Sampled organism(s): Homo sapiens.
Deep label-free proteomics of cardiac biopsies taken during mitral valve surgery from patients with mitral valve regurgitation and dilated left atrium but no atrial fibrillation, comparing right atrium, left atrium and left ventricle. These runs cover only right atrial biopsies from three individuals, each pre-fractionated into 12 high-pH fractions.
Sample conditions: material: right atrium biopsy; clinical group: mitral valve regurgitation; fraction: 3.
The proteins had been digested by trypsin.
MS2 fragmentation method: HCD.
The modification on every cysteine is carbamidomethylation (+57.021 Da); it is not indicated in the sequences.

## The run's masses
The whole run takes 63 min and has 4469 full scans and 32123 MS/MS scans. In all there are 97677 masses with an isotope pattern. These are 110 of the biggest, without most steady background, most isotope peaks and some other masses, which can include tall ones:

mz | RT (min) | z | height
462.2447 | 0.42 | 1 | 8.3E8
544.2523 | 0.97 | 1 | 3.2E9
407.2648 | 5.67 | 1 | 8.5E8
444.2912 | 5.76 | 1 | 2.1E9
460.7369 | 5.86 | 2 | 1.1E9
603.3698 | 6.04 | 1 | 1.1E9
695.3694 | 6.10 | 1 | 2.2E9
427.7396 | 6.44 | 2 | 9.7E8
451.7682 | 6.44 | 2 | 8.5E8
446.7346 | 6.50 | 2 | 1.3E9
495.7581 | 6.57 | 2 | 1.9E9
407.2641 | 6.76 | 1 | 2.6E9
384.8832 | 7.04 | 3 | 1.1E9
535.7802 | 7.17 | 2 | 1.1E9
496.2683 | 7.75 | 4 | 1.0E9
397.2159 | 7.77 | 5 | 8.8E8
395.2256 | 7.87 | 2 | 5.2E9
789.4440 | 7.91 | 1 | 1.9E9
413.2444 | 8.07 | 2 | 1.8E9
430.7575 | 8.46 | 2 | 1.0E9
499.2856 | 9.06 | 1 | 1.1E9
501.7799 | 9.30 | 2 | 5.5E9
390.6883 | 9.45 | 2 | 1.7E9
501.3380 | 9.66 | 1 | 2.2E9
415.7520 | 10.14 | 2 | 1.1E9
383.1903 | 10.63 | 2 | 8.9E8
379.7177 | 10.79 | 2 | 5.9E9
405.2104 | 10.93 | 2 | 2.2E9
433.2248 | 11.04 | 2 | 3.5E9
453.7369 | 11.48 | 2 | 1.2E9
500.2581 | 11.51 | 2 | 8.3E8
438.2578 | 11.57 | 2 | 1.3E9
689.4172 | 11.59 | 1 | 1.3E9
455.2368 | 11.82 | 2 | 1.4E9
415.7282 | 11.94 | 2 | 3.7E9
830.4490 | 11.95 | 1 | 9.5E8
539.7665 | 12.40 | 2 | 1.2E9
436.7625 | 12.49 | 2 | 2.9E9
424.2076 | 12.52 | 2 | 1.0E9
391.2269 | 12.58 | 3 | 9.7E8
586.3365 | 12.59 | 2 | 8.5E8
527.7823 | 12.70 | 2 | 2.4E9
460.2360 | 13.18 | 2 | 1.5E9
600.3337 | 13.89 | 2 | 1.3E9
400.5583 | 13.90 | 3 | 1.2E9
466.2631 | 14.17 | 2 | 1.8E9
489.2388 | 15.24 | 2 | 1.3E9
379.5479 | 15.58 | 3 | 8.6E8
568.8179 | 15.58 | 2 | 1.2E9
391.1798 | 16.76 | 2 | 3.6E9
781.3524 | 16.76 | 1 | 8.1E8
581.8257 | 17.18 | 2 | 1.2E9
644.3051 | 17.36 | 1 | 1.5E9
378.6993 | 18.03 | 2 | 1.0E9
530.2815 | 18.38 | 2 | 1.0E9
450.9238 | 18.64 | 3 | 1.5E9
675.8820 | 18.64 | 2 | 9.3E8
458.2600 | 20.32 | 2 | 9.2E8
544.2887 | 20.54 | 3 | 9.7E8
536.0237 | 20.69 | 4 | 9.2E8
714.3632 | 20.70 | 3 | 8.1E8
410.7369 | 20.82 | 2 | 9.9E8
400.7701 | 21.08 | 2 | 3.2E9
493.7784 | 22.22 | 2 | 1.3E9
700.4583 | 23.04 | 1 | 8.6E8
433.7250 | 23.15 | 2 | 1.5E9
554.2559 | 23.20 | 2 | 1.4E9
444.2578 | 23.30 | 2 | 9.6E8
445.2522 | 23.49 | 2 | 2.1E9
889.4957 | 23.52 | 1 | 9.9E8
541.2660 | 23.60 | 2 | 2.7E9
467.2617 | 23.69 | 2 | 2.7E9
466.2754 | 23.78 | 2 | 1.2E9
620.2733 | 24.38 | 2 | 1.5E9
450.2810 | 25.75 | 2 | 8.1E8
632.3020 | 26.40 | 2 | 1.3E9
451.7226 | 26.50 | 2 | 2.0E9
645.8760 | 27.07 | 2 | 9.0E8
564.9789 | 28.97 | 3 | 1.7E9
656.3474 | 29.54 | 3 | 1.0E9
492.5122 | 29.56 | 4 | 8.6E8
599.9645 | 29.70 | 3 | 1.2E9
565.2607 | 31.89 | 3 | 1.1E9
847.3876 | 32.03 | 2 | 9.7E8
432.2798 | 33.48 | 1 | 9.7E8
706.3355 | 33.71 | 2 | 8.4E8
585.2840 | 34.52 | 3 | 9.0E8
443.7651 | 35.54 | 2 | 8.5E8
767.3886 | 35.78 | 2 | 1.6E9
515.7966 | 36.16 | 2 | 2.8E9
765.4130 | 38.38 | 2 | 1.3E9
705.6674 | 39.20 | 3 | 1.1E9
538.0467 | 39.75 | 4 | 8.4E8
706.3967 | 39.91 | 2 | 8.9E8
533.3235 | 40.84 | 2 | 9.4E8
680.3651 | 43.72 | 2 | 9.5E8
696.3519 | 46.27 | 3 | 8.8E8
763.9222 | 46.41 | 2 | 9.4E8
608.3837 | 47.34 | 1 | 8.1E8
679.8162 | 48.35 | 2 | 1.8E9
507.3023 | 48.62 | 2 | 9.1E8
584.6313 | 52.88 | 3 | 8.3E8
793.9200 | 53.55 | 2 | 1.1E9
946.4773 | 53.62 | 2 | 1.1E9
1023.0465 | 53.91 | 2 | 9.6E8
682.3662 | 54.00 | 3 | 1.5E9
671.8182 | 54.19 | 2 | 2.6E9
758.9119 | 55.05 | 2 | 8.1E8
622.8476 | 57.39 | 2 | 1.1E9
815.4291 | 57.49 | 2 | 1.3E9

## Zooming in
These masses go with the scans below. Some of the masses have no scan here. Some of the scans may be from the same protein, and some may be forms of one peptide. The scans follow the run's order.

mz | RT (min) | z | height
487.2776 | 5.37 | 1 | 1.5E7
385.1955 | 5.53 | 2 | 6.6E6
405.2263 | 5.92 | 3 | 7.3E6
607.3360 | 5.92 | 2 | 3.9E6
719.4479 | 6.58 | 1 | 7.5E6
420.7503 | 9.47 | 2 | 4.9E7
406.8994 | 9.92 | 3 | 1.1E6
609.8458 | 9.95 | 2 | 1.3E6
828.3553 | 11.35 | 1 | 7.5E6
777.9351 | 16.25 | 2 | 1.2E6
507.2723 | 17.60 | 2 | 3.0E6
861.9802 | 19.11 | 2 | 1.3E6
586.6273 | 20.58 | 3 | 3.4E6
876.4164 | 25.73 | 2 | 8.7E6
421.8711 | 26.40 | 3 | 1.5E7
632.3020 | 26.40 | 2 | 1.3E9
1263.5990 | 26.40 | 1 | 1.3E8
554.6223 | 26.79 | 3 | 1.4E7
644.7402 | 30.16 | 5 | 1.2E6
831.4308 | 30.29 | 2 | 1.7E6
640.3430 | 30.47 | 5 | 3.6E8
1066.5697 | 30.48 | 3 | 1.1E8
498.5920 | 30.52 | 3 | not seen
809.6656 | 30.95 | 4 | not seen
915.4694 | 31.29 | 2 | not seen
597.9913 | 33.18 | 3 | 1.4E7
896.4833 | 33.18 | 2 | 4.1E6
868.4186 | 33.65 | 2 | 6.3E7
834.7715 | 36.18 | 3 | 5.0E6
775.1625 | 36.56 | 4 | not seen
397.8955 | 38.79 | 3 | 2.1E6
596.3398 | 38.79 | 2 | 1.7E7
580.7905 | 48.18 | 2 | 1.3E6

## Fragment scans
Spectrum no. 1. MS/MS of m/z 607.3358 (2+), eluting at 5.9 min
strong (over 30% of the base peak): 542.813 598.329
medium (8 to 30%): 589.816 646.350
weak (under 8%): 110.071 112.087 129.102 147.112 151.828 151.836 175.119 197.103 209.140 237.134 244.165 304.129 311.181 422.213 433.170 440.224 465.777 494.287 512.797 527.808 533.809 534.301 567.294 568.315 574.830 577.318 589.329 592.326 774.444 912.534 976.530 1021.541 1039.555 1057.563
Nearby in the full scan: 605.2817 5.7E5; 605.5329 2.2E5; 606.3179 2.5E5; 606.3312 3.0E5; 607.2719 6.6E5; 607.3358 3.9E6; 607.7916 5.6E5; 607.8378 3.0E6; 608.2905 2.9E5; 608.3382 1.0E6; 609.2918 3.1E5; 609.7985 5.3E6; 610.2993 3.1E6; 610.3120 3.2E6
Interpreted peaks: 175.12: y1 | 646.35: y6 | 774.44: y7 | 465.78: y8++ | 494.29: y9++ | 542.81: y10++ | 440.22: b4 | 568.32: b5 | 1039.56: b10 | 912.53: y8-H2O | 533.81: y10-H2O++ | 534.30: y10-NH3++ | 422.21: b4-H2O | 1021.54: b10-H2O | 598.33: precursor-H2O++ | 311.18: internal PGR | 112.09: immonium R-NH3
Likeliest peptide: EPGRKPLSSSR (confidence 99%)

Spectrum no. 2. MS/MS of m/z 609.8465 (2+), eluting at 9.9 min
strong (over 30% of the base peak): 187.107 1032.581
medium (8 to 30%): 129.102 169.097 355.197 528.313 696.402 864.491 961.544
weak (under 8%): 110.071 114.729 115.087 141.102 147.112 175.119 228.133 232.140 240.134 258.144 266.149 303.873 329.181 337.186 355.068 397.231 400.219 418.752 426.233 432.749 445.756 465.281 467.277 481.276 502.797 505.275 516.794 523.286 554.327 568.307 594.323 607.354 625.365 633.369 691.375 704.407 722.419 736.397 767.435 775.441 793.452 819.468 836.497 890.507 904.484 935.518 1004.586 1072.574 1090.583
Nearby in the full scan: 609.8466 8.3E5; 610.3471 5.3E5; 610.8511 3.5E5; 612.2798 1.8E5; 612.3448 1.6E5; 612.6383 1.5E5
Interpreted peaks: 187.11: y2 | 355.20: y4 | 426.23: y5 | 523.29: y6 | 594.32: y7 | 691.38: y8 | 819.47: y9 | 890.51: y10 | 445.76: y10++ | 1090.58: y12 | 258.14: b2 | 329.18: b3 | 400.22: b4 | 528.31: b5 | 625.37: b6 | 696.40: b7 | 793.45: b8 | 397.23: b8++ | 864.49: b9 | 432.75: b9++ | 961.54: b10 | 481.28: b10++ | 1032.58: b11 | 516.79: b11++ | 169.10: y2-H2O | 337.19: y4-H2O | 1072.57: y12-H2O | 240.13: b2-H2O | 607.35: b6-H2O | 775.44: b8-H2O | 836.50: a9 | 1004.59: a11 | 266.15: internal PAP | 505.28: internal PAPAPA
Likeliest peptide: KEAAKPAPAPAPA (confidence 99%)

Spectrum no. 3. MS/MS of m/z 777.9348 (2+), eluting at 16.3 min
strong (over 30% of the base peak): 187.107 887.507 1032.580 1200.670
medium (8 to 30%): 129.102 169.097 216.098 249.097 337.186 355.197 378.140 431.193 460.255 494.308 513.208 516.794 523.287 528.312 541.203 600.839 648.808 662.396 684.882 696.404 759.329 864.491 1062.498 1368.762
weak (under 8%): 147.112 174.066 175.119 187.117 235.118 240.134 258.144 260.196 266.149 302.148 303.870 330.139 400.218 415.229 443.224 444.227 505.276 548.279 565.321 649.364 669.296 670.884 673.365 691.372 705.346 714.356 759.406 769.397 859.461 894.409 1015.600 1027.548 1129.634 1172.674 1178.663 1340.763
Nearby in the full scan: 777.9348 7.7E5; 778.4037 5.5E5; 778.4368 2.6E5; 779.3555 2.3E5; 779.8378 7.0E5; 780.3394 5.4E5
Against scan 2, the neutral mass is about 336.18 Da heavier. The peaks in common include that scan's b7, b9, b11, b11++, y2, y4, y6 and y8. Moved by the same mass, divided by the ion's charge: scan 2's b8 to 1129.63 (b12 here), b8++ to 565.32 (b12++ here), b9++ to 600.84 (b13++ here), b10++ to 649.36 (b14++ here).
Interpreted peaks: 187.11: y2 | 355.20: y4 | 523.29: y6 | 691.37: y8 | 859.46: y10 | 1027.55: y12 | 258.14: b2 | 400.22: b4 | 528.31: b5 | 696.40: b7 | 864.49: b9 | 1032.58: b11 | 516.79: b11++ | 1129.63: b12 | 565.32: b12++ | 1200.67: b13 | 600.84: b13++ | 649.36: b14++ | 1368.76: b15 | 684.88: b15++ | 169.10: y2-H2O | 337.19: y4-H2O | 240.13: b2-H2O | 1172.67: a13 | 1340.76: a15 | 266.15: internal PAP | 505.28: internal PAPAPA
Likeliest peptide: KEAAKPAPAPAPAPAPA (confidence 99%)

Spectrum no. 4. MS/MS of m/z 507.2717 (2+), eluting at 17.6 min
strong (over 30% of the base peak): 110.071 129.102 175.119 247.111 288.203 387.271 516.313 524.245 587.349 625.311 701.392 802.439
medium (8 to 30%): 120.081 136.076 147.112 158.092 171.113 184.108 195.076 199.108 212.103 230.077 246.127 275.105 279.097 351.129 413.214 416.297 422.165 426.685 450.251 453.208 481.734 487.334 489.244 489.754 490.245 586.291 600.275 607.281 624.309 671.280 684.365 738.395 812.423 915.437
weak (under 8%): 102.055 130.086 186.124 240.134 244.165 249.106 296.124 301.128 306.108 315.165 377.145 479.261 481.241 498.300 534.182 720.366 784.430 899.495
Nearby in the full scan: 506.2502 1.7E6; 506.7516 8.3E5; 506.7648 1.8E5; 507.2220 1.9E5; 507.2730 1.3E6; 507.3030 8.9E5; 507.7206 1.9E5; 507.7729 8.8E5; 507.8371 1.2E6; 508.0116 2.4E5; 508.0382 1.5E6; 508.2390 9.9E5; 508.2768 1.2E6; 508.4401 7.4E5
Interpreted peaks: 175.12: y1 | 288.20: y2 | 387.27: y3 | 516.31: y4 | 587.35: y5 | 701.39: y6 | 802.44: y7 | 899.50: y8 | 450.25: y8++ | 212.10: b2 | 158.09: y1-NH3 | 498.30: y4-H2O | 684.37: y6-NH3 | 784.43: y7-H2O | 195.08: b2-NH3 | 296.12: b3-NH3 | 184.11: a2 | 171.11: internal PT-CO | 199.11: internal PT | 102.06: immonium E
Likeliest peptide: NPTNAEVLR (confidence 99%)

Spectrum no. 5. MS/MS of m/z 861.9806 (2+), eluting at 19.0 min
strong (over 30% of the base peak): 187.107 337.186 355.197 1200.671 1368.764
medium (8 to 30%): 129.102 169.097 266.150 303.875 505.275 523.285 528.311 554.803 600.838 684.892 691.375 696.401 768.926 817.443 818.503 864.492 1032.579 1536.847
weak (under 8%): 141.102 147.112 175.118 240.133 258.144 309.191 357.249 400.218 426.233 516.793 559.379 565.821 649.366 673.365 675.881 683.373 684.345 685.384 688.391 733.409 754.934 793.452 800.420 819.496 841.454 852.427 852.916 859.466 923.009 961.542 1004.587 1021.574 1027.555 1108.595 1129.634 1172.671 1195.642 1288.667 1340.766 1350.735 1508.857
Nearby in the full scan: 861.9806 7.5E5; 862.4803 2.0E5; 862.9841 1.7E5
Compared with scan 3, the neutral mass is about 168.09 Da heavier. Recurring here: that scan's b14++, b15, y2, y4, y6, y8, y10 and y12. Moved by the same mass, divided by the ion's charge: scan 3's b15++ to 768.93 (b17++ here).
Interpreted peaks: 187.11: y2 | 355.20: y4 | 426.23: y5 | 523.29: y6 | 691.38: y8 | 859.47: y10 | 1027.56: y12 | 1195.64: y14 | 258.14: b2 | 400.22: b4 | 528.31: b5 | 696.40: b7 | 793.45: b8 | 864.49: b9 | 961.54: b10 | 1032.58: b11 | 516.79: b11++ | 1129.63: b12 | 1200.67: b13 | 600.84: b13++ | 649.37: b14++ | 1368.76: b15 | 733.41: b16++ | 1536.85: b17 | 768.93: b17++ | 169.10: y2-H2O | 337.19: y4-H2O | 240.13: b2-H2O | 1350.74: b15-H2O | 675.88: b15-H2O++ | 1004.59: a11 | 1172.67: a13 | 1340.77: a15 | 1508.86: a17 | 266.15: internal PAP | 505.28: internal PAPAPA
Likeliest peptide: KEAAKPAPAPAPAPAPAPA (confidence 99%)

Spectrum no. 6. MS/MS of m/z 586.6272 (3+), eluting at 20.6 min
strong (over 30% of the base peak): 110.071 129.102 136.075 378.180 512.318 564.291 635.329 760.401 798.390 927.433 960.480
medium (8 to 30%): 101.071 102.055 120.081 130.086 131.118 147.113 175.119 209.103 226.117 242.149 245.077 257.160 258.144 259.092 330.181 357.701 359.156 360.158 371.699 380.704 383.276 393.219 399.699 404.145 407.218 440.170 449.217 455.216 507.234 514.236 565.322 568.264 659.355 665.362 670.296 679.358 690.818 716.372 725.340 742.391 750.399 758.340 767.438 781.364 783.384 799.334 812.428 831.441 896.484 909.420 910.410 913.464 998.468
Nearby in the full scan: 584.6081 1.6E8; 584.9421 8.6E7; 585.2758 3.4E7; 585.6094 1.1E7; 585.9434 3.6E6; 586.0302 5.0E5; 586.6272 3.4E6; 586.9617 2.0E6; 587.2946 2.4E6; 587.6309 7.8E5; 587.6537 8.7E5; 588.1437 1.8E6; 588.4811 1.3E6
Interpreted peaks: 147.11: y1 | 564.29: y4 | 635.33: y5 | 798.39: y6 | 399.70: y6++ | 927.43: y7 | 998.47: y8 | 383.28: b3 | 512.32: b4 | 659.36: b5 | 330.18: b5++ | 760.40: b6 | 380.70: b6++ | 831.44: b7 | 960.48: b8 | 129.10: y1-H2O | 130.09: y1-NH3 | 781.36: y6-NH3 | 909.42: y7-H2O | 910.41: y7-NH3 | 455.22: y7-H2O++ | 742.39: b6-H2O | 371.70: b6-H2O++ | 767.44: b7-CH4SO | 407.22: b7-H2O++ | 896.48: b8-CH4SO | 102.06: immonium E | 136.08: immonium Y
Likeliest peptide: RLIEM(ox)TAEYACTRK (confidence 99%)

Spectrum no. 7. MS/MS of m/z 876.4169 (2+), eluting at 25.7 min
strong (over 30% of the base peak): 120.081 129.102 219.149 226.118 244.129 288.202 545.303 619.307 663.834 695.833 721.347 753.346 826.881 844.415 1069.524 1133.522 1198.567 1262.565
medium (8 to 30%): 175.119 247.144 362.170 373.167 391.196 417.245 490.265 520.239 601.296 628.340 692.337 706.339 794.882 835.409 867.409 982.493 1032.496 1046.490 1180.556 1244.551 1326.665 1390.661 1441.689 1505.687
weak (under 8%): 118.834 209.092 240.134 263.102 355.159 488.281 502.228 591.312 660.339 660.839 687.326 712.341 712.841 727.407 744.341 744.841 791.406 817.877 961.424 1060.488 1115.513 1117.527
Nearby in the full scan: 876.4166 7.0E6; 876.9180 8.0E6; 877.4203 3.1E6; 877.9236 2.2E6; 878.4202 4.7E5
Interpreted peaks: 175.12: y1 | 288.20: y2 | 417.25: y3 | 488.28: y4 | 545.30: y5 | 692.34: y6 | 791.41: y7 | 1046.49: y10 | 1133.52: y11 | 1262.57: y12 | 1390.66: y13 | 695.83: y13++ | 1505.69: y14 | 753.35: y14++ | 826.88: y15++ | 247.14: b2 | 362.17: b3 | 490.27: b4 | 619.31: b5 | 706.34: b6 | 961.42: b9 | 1060.49: b10 | 628.34: y6-CH4SO | 727.41: y7-CH4SO | 982.49: y10-CH4SO | 1069.52: y11-CH4SO | 1115.51: y11-H2O | 1198.57: y12-CH4SO | 1244.55: y12-H2O | 1326.67: y13-CH4SO | 663.83: y13-CH4SO++ | 687.33: y13-NH3++ | 1441.69: y14-CH4SO | 721.35: y14-CH4SO++ | 744.34: y14-H2O++ | 744.84: y14-NH3++ | 794.88: y15-CH4SO++ | 817.88: y15-H2O++ | 601.30: b5-H2O | 219.15: a2 | 591.31: a5 | 1032.50: a10 | 844.42: precursor-CH4SO++ | 867.41: precursor-H2O++ | 244.13: internal DK | 263.10: internal FD | 355.16: internal N(-nh3)GTV | 391.20: internal FDK | 520.24: internal FDKE | 120.08: immonium F
Likeliest peptide: VFDKESN(-nh3)GTVM(ox)GAELR (confidence 70%)

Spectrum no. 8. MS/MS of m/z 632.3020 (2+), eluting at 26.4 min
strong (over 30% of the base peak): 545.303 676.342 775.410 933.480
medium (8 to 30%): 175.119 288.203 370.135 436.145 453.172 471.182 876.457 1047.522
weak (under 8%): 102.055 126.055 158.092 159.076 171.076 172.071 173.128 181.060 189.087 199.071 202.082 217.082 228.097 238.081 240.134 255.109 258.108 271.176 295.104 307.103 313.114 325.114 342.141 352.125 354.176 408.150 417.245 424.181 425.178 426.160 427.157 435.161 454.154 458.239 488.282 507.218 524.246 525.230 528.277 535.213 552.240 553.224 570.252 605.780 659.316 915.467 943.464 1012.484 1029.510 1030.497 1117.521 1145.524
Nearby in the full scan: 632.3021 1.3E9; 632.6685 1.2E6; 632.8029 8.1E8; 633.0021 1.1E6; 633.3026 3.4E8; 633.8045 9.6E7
Interpreted peaks: 175.12: y1 | 288.20: y2 | 417.25: y3 | 488.28: y4 | 545.30: y5 | 676.34: y6 | 775.41: y7 | 876.46: y8 | 933.48: y9 | 1047.52: y10 | 217.08: b2 | 158.09: y1-NH3 | 271.18: y2-NH3 | 528.28: y5-NH3 | 659.32: y6-NH3 | 915.47: y9-H2O | 458.24: y9-H2O++ | 1029.51: y10-H2O | 1030.50: y10-NH3 | 1117.52: y11-NH3 | 199.07: b2-H2O | 313.11: b3-H2O | 370.14: b4-H2O | 471.18: b5-H2O | 570.25: b6-H2O | 102.06: a1 | 189.09: a2 | 159.08: internal GT | 172.07: internal NG | 202.08: internal SN | 258.11: internal GAE
Likeliest peptide: ESNGTVMGAELR (confidence 99%)

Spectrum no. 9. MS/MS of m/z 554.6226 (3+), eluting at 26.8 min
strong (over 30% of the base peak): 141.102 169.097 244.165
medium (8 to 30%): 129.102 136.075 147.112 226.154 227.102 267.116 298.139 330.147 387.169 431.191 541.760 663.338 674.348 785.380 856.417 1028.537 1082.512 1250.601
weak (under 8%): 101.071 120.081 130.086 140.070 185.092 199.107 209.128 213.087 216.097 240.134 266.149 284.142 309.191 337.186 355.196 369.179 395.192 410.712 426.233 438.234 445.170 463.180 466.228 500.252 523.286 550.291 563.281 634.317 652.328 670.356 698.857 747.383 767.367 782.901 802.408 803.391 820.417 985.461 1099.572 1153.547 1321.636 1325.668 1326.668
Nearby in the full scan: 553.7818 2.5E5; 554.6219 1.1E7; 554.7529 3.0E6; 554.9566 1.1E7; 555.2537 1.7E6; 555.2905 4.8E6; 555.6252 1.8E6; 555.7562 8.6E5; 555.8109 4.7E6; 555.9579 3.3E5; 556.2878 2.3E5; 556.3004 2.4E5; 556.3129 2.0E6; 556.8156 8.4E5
Interpreted peaks: 147.11: y1 | 244.17: y2 | 674.35: y6 | 803.39: y7 | 1028.54: y9 | 1099.57: y10 | 550.29: y10++ | 1325.67: y12 | 663.34: y12++ | 698.86: y13++ | 747.38: y14++ | 782.90: y15++ | 169.10: b2 | 266.15: b3 | 337.19: b4 | 563.28: b6 | 634.32: b7 | 129.10: y1-H2O | 130.09: y1-NH3 | 226.15: y2-H2O | 785.38: y7-H2O | 141.10: a2 | 309.19: a4 | 185.09: internal DP-CO | 199.11: internal PE-CO | 213.09: internal DP | 227.10: internal PE | 240.13: internal APA | 298.14: internal APE | 355.20: internal PKE | 369.18: internal APEA | 395.19: internal PAPE | 426.23: internal EAPK | 431.19: internal PAFD | 466.23: internal PAPEA | 523.29: internal PEAPK | 652.33: internal PEAPKE | 670.36: internal PKEPAF | 120.08: immonium F | 1326.67: y12 M+1
Likeliest peptide: PAPAPEAPKEPAFDPK (confidence 99%)

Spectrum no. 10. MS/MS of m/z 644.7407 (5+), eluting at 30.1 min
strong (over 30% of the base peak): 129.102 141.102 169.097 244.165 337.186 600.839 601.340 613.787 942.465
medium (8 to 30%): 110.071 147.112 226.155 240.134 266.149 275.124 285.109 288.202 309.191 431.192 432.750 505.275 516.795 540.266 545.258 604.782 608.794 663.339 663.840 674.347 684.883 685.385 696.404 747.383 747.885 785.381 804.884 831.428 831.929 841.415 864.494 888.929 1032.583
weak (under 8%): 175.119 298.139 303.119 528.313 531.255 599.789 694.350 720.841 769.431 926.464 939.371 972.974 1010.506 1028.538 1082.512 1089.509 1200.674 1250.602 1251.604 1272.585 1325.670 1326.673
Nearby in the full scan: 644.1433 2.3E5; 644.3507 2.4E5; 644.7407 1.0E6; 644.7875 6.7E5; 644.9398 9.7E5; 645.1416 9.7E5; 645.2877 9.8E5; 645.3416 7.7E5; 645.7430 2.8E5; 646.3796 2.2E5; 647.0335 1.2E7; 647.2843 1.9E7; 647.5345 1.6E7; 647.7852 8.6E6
Interpreted peaks: -
Likeliest peptide: none found

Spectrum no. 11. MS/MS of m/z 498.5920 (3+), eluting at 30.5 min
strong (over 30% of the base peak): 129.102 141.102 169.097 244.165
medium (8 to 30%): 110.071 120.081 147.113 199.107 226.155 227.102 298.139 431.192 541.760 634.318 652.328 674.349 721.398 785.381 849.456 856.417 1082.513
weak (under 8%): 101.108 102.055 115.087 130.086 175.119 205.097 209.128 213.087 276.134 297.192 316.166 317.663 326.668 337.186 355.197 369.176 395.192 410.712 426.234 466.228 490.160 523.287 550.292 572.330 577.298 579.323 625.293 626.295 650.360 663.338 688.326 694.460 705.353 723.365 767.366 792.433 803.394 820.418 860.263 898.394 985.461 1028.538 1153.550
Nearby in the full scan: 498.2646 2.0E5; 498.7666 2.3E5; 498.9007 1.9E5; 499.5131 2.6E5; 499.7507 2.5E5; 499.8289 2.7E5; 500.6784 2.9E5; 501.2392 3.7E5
Relative to scan 9, this peptide measures about 168.09 Da lighter. Recurring here: scan 9's b2, y1, y2, y6, y7, y9, y10++ and y12++. Moved by the same mass: that scan's b6 to 395.19 (b4 here), b7 to 466.23 (b5 here).
Interpreted peaks: 147.11: y1 | 244.17: y2 | 577.30: y5 | 674.35: y6 | 803.39: y7 | 1028.54: y9 | 550.29: y10++ | 663.34: y12++ | 169.10: b2 | 395.19: b4 | 466.23: b5 | 820.42: b8 | 410.71: b8++ | 129.10: y1-H2O | 130.09: y1-NH3 | 226.16: y2-H2O | 785.38: y7-H2O | 337.19: b7-H2O++ | 141.10: a2 | 199.11: internal PE-CO | 213.09: internal DP | 227.10: internal PE | 297.19: internal APK | 298.14: internal APE | 316.17: internal PAF | 355.20: internal PKE | 369.18: internal APEA | 426.23: internal EAPK | 431.19: internal PAFD | 523.29: internal PEAPK | 652.33: internal PEAPKE | 101.11: immonium K | 102.06: immonium E | 120.08: immonium F
Likeliest peptide: PAPEAPKEPAFDPK (confidence 99%)

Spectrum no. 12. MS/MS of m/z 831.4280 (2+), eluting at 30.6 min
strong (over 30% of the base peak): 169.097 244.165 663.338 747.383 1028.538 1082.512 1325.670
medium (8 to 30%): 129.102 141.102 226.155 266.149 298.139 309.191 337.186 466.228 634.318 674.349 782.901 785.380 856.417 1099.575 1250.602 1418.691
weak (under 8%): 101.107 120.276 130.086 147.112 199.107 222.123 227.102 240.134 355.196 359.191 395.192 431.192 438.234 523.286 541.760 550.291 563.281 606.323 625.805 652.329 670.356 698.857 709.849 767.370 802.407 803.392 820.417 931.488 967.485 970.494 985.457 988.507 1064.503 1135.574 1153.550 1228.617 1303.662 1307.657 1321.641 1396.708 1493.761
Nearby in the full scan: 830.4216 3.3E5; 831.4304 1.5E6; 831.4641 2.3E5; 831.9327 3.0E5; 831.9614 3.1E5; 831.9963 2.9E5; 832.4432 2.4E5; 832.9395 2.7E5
The same neutral mass as scan 9, at another charge, but 4 min later. The peaks in common include scan 9's y9, y10, y10++, y12, y12++, y13++, y14++ and y15++.
Interpreted peaks: 147.11: y1 | 244.17: y2 | 359.19: y3 | 674.35: y6 | 803.39: y7 | 931.49: y8 | 1028.54: y9 | 1099.58: y10 | 550.29: y10++ | 1228.62: y11 | 1325.67: y12 | 663.34: y12++ | 1396.71: y13 | 698.86: y13++ | 1493.76: y14 | 747.38: y14++ | 782.90: y15++ | 169.10: b2 | 266.15: b3 | 337.19: b4 | 563.28: b6 | 634.32: b7 | 988.51: b10 | 1303.66: b13 | 1418.69: b14 | 709.85: b14++ | 129.10: y1-H2O | 130.09: y1-NH3 | 226.16: y2-H2O | 785.38: y7-H2O | 1307.66: y12-H2O | 970.49: b10-H2O | 141.10: a2 | 309.19: a4 | 606.32: a7 | 199.11: internal PE-CO | 227.10: internal PE | 240.13: internal APA | 298.14: internal APE | 355.20: internal PKE | 395.19: internal PAPE | 431.19: internal PAFD | 466.23: internal PAPEA | 523.29: internal PEAPK | 652.33: internal PEAPKE | 670.36: internal PKEPAF | 101.11: immonium K
Likeliest peptide: PAPAPEAPKEPAFDPK (confidence 99%)

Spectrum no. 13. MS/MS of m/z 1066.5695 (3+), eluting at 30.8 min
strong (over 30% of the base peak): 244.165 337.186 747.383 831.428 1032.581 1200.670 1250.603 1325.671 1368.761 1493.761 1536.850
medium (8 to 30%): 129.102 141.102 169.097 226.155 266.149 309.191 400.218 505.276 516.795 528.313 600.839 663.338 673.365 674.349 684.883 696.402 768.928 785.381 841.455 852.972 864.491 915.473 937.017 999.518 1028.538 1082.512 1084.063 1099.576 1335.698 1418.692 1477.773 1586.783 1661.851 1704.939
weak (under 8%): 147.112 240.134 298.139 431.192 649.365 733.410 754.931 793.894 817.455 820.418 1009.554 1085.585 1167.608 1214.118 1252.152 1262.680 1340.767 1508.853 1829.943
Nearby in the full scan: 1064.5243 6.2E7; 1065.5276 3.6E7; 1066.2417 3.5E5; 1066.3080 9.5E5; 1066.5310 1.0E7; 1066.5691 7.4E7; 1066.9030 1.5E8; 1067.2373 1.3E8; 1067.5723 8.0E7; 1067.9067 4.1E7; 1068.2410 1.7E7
Relative to scan 5, the neutral mass is about 1474.74 Da heavier. Recurring here: that scan's b11++, b13, b13++, b14++, b15, b16++, b17 and b17++. Moved by the same mass: scan 5's y2 to 1661.85 (y16 here), y4 to 1829.94 (y18 here).
Interpreted peaks: 147.11: y1 | 244.17: y2 | 674.35: y6 | 1028.54: y9 | 1099.58: y10 | 1325.67: y12 | 663.34: y12++ | 1493.76: y14 | 747.38: y14++ | 1661.85: y16 | 831.43: y16++ | 1829.94: y18 | 915.47: y18++ | 999.52: y20++ | 1167.61: y24++ | 1335.70: y28++ | 400.22: b4 | 528.31: b5 | 696.40: b7 | 864.49: b9 | 1032.58: b11 | 516.80: b11++ | 1200.67: b13 | 600.84: b13++ | 649.37: b14++ | 1368.76: b15 | 684.88: b15++ | 733.41: b16++ | 1536.85: b17 | 768.93: b17++ | 817.46: b18++ | 1704.94: b19 | 852.97: b19++ | 937.02: b21++ | 1085.59: b24++ | 1262.68: b27++ | 1477.77: b31++ | 129.10: y1-H2O | 226.16: y2-H2O | 785.38: y7-H2O | 240.13: b2-H2O | 1340.77: a15 | 1508.85: a17 | 141.10: internal PA-CO | 169.10: internal PA | 266.15: internal PAP | 298.14: internal APE | 337.19: internal PAPA | 431.19: internal PAFD | 505.28: internal PAPAPA
Likeliest peptide: KEAAKPAPAPAPAPAPAPAPAPEAPKEPAFDPK (confidence 99%)

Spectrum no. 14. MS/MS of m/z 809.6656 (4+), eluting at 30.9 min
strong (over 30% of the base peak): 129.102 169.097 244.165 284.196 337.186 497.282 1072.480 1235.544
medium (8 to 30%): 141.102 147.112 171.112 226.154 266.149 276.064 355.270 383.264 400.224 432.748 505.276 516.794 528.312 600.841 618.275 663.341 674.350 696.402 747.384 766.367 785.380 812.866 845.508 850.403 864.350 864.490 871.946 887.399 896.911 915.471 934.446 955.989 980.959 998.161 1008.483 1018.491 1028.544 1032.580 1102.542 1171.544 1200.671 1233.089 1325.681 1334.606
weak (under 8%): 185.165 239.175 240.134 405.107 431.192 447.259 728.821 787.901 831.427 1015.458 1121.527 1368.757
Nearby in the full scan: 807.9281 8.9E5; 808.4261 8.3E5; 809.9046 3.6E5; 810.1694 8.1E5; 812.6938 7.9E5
Interpreted peaks: -
Likeliest peptide: no confident match

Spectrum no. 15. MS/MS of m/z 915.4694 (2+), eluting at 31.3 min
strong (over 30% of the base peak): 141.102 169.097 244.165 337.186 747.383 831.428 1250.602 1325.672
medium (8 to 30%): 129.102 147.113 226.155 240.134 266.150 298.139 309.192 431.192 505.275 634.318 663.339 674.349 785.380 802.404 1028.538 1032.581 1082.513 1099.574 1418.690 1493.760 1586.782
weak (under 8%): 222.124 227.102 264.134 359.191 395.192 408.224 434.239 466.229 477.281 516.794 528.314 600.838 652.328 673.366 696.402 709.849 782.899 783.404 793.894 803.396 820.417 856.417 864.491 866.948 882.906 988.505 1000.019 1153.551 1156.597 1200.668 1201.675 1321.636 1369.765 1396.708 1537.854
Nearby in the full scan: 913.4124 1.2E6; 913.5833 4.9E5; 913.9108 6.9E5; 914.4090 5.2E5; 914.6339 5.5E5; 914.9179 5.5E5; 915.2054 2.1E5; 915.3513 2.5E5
Relative to scan 9, this peptide measures about 168.08 Da heavier. Shared peaks include scan 9's y6, y7, y9, y10, y12, y12++, y14++ and y15++. Moved by the same mass: scan 9's b7 to 802.40 (b9 here).
Interpreted peaks: 147.11: y1 | 244.17: y2 | 359.19: y3 | 674.35: y6 | 803.40: y7 | 1028.54: y9 | 1099.57: y10 | 1325.67: y12 | 663.34: y12++ | 1396.71: y13 | 1493.76: y14 | 747.38: y14++ | 782.90: y15++ | 831.43: y16++ | 866.95: y17++ | 169.10: b2 | 266.15: b3 | 337.19: b4 | 434.24: b5 | 505.28: b6 | 802.40: b9 | 1156.60: b12 | 1586.78: b16 | 793.89: b16++ | 129.10: y1-H2O | 226.16: y2-H2O | 785.38: y7-H2O | 141.10: a2 | 309.19: a4 | 477.28: a6 | 227.10: internal PE | 240.13: internal APA | 298.14: internal APE | 395.19: internal PAPE | 431.19: internal PAFD | 466.23: internal PAPEA | 652.33: internal PEAPKE | 783.40: y15++ M+1
Likeliest peptide: PAPAPAPEAPKEPAFDPK (confidence 90%)

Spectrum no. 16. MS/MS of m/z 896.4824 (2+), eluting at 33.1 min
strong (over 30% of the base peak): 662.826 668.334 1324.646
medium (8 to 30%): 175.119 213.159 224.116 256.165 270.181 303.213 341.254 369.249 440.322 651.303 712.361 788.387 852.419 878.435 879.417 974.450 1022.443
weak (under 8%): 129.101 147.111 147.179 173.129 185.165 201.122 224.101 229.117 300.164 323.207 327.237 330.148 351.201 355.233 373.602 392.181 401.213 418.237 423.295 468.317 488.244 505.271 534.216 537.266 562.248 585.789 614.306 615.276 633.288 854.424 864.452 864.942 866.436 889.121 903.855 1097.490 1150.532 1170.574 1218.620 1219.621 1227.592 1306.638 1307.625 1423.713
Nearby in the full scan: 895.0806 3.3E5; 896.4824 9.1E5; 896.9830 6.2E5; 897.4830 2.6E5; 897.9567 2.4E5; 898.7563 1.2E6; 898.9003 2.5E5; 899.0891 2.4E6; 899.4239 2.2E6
Interpreted peaks: 175.12: y1 | 303.21: y2 | 418.24: y3 | 505.27: y4 | 788.39: y7 | 974.45: y9 | 537.27: y10++ | 1170.57: y11 | 585.79: y11++ | 1227.59: y12 | 614.31: y12++ | 1324.65: y13 | 662.83: y13++ | 1423.71: y14 | 712.36: y14++ | 213.16: b2 | 270.18: b3 | 369.25: b4 | 468.32: b5 | 401.21: y3-NH3 | 488.24: y4-NH3 | 1306.64: y13-H2O | 1307.63: y13-NH3 | 185.17: a2 | 341.25: a4 | 440.32: a5 | 256.17: internal VGV | 351.20: internal VPGP | 355.23: internal VGVV
Likeliest peptide: LVGVVPGPVGEPADSDKR (confidence 99%)

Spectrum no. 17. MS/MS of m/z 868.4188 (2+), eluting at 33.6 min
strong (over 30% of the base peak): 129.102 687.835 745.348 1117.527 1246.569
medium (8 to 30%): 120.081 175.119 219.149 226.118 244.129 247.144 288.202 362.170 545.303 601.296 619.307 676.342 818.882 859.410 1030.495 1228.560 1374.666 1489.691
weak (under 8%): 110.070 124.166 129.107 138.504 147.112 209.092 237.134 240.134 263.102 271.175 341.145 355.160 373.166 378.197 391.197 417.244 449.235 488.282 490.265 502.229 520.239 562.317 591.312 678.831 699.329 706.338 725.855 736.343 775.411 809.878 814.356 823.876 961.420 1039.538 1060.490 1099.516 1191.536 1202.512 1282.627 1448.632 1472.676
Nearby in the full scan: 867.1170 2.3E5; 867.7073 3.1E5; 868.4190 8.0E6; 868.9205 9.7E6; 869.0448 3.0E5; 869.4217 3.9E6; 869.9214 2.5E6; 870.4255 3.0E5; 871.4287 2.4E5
Relative to scan 8, this peptide measures about 472.23 Da heavier. Shared peaks include scan 8's y1, y2, y3, y4, y5, y6 and y7.
Interpreted peaks: 175.12: y1 | 288.20: y2 | 417.24: y3 | 488.28: y4 | 545.30: y5 | 676.34: y6 | 775.41: y7 | 1030.50: y10 | 1117.53: y11 | 1246.57: y12 | 1374.67: y13 | 687.84: y13++ | 1489.69: y14 | 745.35: y14++ | 818.88: y15++ | 247.14: b2 | 362.17: b3 | 490.27: b4 | 619.31: b5 | 706.34: b6 | 961.42: b9 | 1060.49: b10 | 1191.54: b11 | 1448.63: b14 | 271.18: y2-NH3 | 1099.52: y11-H2O | 1228.56: y12-H2O | 678.83: y13-H2O++ | 1472.68: y14-NH3 | 736.34: y14-H2O++ | 809.88: y15-H2O++ | 601.30: b5-H2O | 219.15: a2 | 591.31: a5 | 859.41: precursor-H2O++ | 244.13: internal DK | 263.10: internal FD | 355.16: internal N(-nh3)GTV | 391.20: internal FDK | 520.24: internal FDKE | 120.08: immonium F
Likeliest peptide: VFDKESN(-nh3)GTVMGAELR (confidence 70%)

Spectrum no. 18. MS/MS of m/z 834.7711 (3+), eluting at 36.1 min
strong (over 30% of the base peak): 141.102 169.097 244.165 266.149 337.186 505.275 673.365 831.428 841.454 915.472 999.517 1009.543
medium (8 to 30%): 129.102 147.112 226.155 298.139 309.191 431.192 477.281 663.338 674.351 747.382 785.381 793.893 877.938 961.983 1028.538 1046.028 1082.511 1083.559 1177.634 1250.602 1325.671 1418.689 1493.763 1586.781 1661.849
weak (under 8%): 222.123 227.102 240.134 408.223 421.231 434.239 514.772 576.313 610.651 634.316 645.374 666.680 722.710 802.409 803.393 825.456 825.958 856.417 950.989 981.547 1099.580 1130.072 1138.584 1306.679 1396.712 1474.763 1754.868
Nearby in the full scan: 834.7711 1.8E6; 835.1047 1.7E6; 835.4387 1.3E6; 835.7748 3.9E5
Against scan 15, this peptide measures about 672.37 Da heavier. The peaks in common include scan 15's y9, y10, y12, y12++, y13, y14, y14++ and y16++. Moved by the same mass, divided by the ion's charge: scan 15's b9 to 1474.76 (b17 here), b16++ to 1130.07 (b24++ here).
Interpreted peaks: 147.11: y1 | 244.17: y2 | 674.35: y6 | 803.39: y7 | 1028.54: y9 | 514.77: y9++ | 1099.58: y10 | 1325.67: y12 | 663.34: y12++ | 1396.71: y13 | 1493.76: y14 | 747.38: y14++ | 1661.85: y16 | 831.43: y16++ | 915.47: y18++ | 950.99: y19++ | 999.52: y20++ | 1083.56: y22++ | 169.10: b2 | 266.15: b3 | 337.19: b4 | 434.24: b5 | 505.28: b6 | 673.37: b8 | 841.45: b10 | 1009.54: b12 | 1177.63: b14 | 1474.76: b17 | 1130.07: b24++ | 129.10: y1-H2O | 226.16: y2-H2O | 785.38: y7-H2O | 141.10: a2 | 309.19: a4 | 477.28: a6 | 645.37: a8 | 981.55: a12 | 227.10: internal PE | 240.13: internal APA | 298.14: internal APE | 431.19: internal PAFD
Likeliest peptide: PAPAPAPAPAPAPAPEAPKEPAFDPK (confidence 99%)

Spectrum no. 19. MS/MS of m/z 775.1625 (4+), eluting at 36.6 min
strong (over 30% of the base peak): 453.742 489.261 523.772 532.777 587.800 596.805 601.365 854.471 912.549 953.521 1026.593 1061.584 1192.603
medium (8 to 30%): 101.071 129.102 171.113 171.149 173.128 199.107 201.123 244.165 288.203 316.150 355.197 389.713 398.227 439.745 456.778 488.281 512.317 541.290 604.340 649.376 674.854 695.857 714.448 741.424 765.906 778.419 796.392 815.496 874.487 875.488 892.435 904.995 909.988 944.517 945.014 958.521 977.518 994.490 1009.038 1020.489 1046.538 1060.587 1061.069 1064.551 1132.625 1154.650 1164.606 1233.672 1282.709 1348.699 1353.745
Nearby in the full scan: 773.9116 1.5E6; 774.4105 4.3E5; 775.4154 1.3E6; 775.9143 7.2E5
Interpreted peaks: 288.20: y2 | 488.28: y4 | 601.37: y5 | 714.45: y6 | 815.50: y7 | 912.55: y8 | 456.78: y8++ | 1026.59: y9 | 1154.65: y10 | 1282.71: y11 | 1353.75: y12 | 741.42: y13++ | 854.47: y15++ | 905.00: y16++ | 953.52: y17++ | 1061.07: y19++ | 512.32: b4 | 649.38: b5 | 778.42: b6 | 389.71: b6++ | 453.74: b7++ | 977.52: b8 | 489.26: b8++ | 1064.55: b9 | 532.78: b9++ | 1192.60: b10 | 596.81: b10++ | 695.86: b12++ | 944.52: y17-H2O++ | 945.01: y17-NH3++ | 1009.04: y18-NH3++ | 1046.54: b9-H2O | 523.77: b9-H2O++ | 587.80: b10-H2O++ | 1164.61: a10 | 171.11: internal PT-CO | 199.11: internal PT | 355.20: internal PEK | 101.07: immonium Q
Likeliest peptide: LRLEHEQASQPTPEKAQQNPTLLAELR (confidence 99%)

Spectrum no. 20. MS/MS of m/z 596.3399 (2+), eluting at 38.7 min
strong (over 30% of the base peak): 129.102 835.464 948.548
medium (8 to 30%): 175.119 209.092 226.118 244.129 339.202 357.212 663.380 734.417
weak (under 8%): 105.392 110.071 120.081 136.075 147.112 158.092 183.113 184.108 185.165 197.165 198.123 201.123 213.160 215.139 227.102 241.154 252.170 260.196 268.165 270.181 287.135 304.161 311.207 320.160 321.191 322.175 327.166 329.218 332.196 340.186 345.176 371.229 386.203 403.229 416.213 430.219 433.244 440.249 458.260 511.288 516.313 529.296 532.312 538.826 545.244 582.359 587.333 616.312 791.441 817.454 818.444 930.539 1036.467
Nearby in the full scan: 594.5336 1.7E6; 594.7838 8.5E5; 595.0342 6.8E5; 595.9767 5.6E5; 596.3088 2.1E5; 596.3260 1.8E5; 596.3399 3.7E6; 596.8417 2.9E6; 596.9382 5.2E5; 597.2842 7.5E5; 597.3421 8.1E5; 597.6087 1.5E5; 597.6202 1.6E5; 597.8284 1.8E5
Interpreted peaks: 175.12: y1 | 304.16: y2 | 403.23: y3 | 516.31: y4 | 663.38: y5 | 332.20: y5++ | 734.42: y6 | 835.46: y7 | 948.55: y8 | 538.83: y9++ | 244.13: b2 | 357.21: b3 | 458.26: b4 | 529.30: b5 | 158.09: y1-NH3 | 287.14: y2-NH3 | 386.20: y3-NH3 | 817.45: y7-H2O | 818.44: y7-NH3 | 930.54: y8-H2O | 226.12: b2-H2O | 227.10: b2-NH3 | 339.20: b3-H2O | 340.19: b3-NH3 | 440.25: b4-H2O | 511.29: b5-H2O | 329.22: a3 | 587.33: precursor-H2O++ | 185.17: internal IV-CO | 213.16: internal IV | 215.14: internal IT | 320.16: internal TAF | 433.24: internal ITAF | 120.08: immonium F
Likeliest peptide: DKITAFIVER (confidence 99%)

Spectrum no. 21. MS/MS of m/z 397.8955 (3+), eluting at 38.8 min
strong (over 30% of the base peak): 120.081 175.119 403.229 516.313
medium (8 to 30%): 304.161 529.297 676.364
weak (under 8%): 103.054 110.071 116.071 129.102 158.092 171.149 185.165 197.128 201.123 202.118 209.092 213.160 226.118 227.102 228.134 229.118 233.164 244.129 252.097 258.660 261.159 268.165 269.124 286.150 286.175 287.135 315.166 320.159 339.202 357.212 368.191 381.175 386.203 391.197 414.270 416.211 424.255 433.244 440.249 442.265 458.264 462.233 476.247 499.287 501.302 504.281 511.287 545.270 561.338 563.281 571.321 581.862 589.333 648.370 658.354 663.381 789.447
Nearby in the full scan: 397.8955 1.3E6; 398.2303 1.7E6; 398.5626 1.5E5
The same neutral mass as scan 20, in a different charge state and at about the same time. The peaks in common include that scan's b3, b4, b5, y1, y2, y3, y4 and y5.
Interpreted peaks: 175.12: y1 | 304.16: y2 | 403.23: y3 | 202.12: y3++ | 516.31: y4 | 258.66: y4++ | 663.38: y5 | 244.13: b2 | 357.21: b3 | 458.26: b4 | 529.30: b5 | 676.36: b6 | 789.45: b7 | 158.09: y1-NH3 | 286.15: y2-H2O | 287.14: y2-NH3 | 386.20: y3-NH3 | 499.29: y4-NH3 | 226.12: b2-H2O | 227.10: b2-NH3 | 339.20: b3-H2O | 440.25: b4-H2O | 511.29: b5-H2O | 658.35: b6-H2O | 501.30: a5 | 648.37: a6 | 185.17: internal IV-CO | 201.12: internal VE-CO | 213.16: internal IV | 229.12: internal VE | 233.16: internal FI-CO | 261.16: internal FI | 268.17: internal ITA-H2O | 286.18: internal ITA | 320.16: internal TAF | 414.27: internal KITA | 433.24: internal ITAF | 120.08: immonium F
Likeliest peptide: DKITAFIVER (confidence 99%)

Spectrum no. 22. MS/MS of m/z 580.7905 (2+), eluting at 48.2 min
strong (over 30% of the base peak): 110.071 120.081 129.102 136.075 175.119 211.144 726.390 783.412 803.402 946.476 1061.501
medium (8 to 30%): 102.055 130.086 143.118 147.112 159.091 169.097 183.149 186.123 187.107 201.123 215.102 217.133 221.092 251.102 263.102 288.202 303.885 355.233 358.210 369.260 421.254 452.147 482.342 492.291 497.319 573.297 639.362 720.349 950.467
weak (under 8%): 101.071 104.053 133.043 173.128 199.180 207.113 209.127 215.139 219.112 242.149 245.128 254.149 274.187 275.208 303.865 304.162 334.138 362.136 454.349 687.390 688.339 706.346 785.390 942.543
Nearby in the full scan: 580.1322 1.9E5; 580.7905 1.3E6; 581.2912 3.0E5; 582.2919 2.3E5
Interpreted peaks: 175.12: y1 | 274.19: y2 | 421.25: y3 | 492.29: y4 | 639.36: y5 | 726.39: y6 | 783.41: y7 | 946.48: y8 | 1061.50: y9 | 215.10: b2 | 187.11: a2 | 219.11: internal FA | 221.09: internal YG | 120.08: immonium F | 136.08: immonium Y
Likeliest peptide: VDYGSFAFVR (confidence 99%)

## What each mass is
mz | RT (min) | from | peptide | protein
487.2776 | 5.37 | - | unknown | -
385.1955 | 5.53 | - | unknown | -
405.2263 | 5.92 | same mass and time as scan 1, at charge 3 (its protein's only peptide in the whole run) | EPGRKPLSSSR | SORBS2 (or a close relative) (rests on one peptide)
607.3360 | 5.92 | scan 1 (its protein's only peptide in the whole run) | EPGRKPLSSSR | SORBS2 (or a close relative) (rests on one peptide)
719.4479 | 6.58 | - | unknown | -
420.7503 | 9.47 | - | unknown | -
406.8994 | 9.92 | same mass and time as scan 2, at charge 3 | KEAAKPAPAPAPA | MYL4
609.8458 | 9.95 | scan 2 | KEAAKPAPAPAPA | MYL4
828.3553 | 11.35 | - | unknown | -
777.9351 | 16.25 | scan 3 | KEAAKPAPAPAPAPAPA | MYL4
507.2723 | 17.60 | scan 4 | NPTNAEVLR | MYL4
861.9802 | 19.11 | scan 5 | KEAAKPAPAPAPAPAPAPA | MYL4
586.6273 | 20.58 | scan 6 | RLIEM(ox)TAEYACTRK | ACAD9
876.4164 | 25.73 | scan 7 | VFDKESN(-nh3)GTVM(ox)GAELR (uncertain) | MYL4, if the peptide is right
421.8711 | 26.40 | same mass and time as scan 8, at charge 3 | ESNGTVMGAELR | MYL4
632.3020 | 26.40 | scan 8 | ESNGTVMGAELR | MYL4
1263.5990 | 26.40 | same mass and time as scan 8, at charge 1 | ESNGTVMGAELR | MYL4
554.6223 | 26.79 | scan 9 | PAPAPEAPKEPAFDPK | MYL4
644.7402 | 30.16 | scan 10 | unknown | -
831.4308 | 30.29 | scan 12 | PAPAPEAPKEPAFDPK | MYL4
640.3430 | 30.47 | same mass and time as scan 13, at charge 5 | KEAAKPAPAPAPAPAPAPAPAPEAPKEPAFDPK | MYL4
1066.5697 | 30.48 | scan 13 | KEAAKPAPAPAPAPAPAPAPAPEAPKEPAFDPK | MYL4
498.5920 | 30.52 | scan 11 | PAPEAPKEPAFDPK | MYL4
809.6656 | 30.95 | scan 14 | unknown | -
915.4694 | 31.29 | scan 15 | PAPAPAPEAPKEPAFDPK | MYL4
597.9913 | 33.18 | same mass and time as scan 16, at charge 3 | LVGVVPGPVGEPADSDKR | CARS2
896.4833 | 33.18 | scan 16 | LVGVVPGPVGEPADSDKR | CARS2
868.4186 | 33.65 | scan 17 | VFDKESN(-nh3)GTVMGAELR (uncertain) | MYL4, if the peptide is right
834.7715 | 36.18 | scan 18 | PAPAPAPAPAPAPAPEAPKEPAFDPK | MYL4
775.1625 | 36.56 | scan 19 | LRLEHEQASQPTPEKAQQNPTLLAELR | DTNA (or a close relative)
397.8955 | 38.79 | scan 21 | DKITAFIVER | ACAD9
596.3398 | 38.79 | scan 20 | DKITAFIVER | ACAD9
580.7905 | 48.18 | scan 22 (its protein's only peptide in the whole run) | VDYGSFAFVR | MAP3K4 (rests on one peptide)

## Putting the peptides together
- Scans 2, 3, 4, 5, 8, 9, 11, 12, 13, 15 and 18: 10 peptides of Myosin light chain 4 (MYL4, P12829). These scans cover residues 10-42, 88-96 and 145-156 of its 197 residues. Scans 7 and 17 may belong here too.
- Scans 6, 20 and 21: 2 peptides of Complex I assembly factor ACAD9, mitochondrial (ACAD9, Q9H845). These scans cover residues 240-249 and 317-330 of its 621 residues.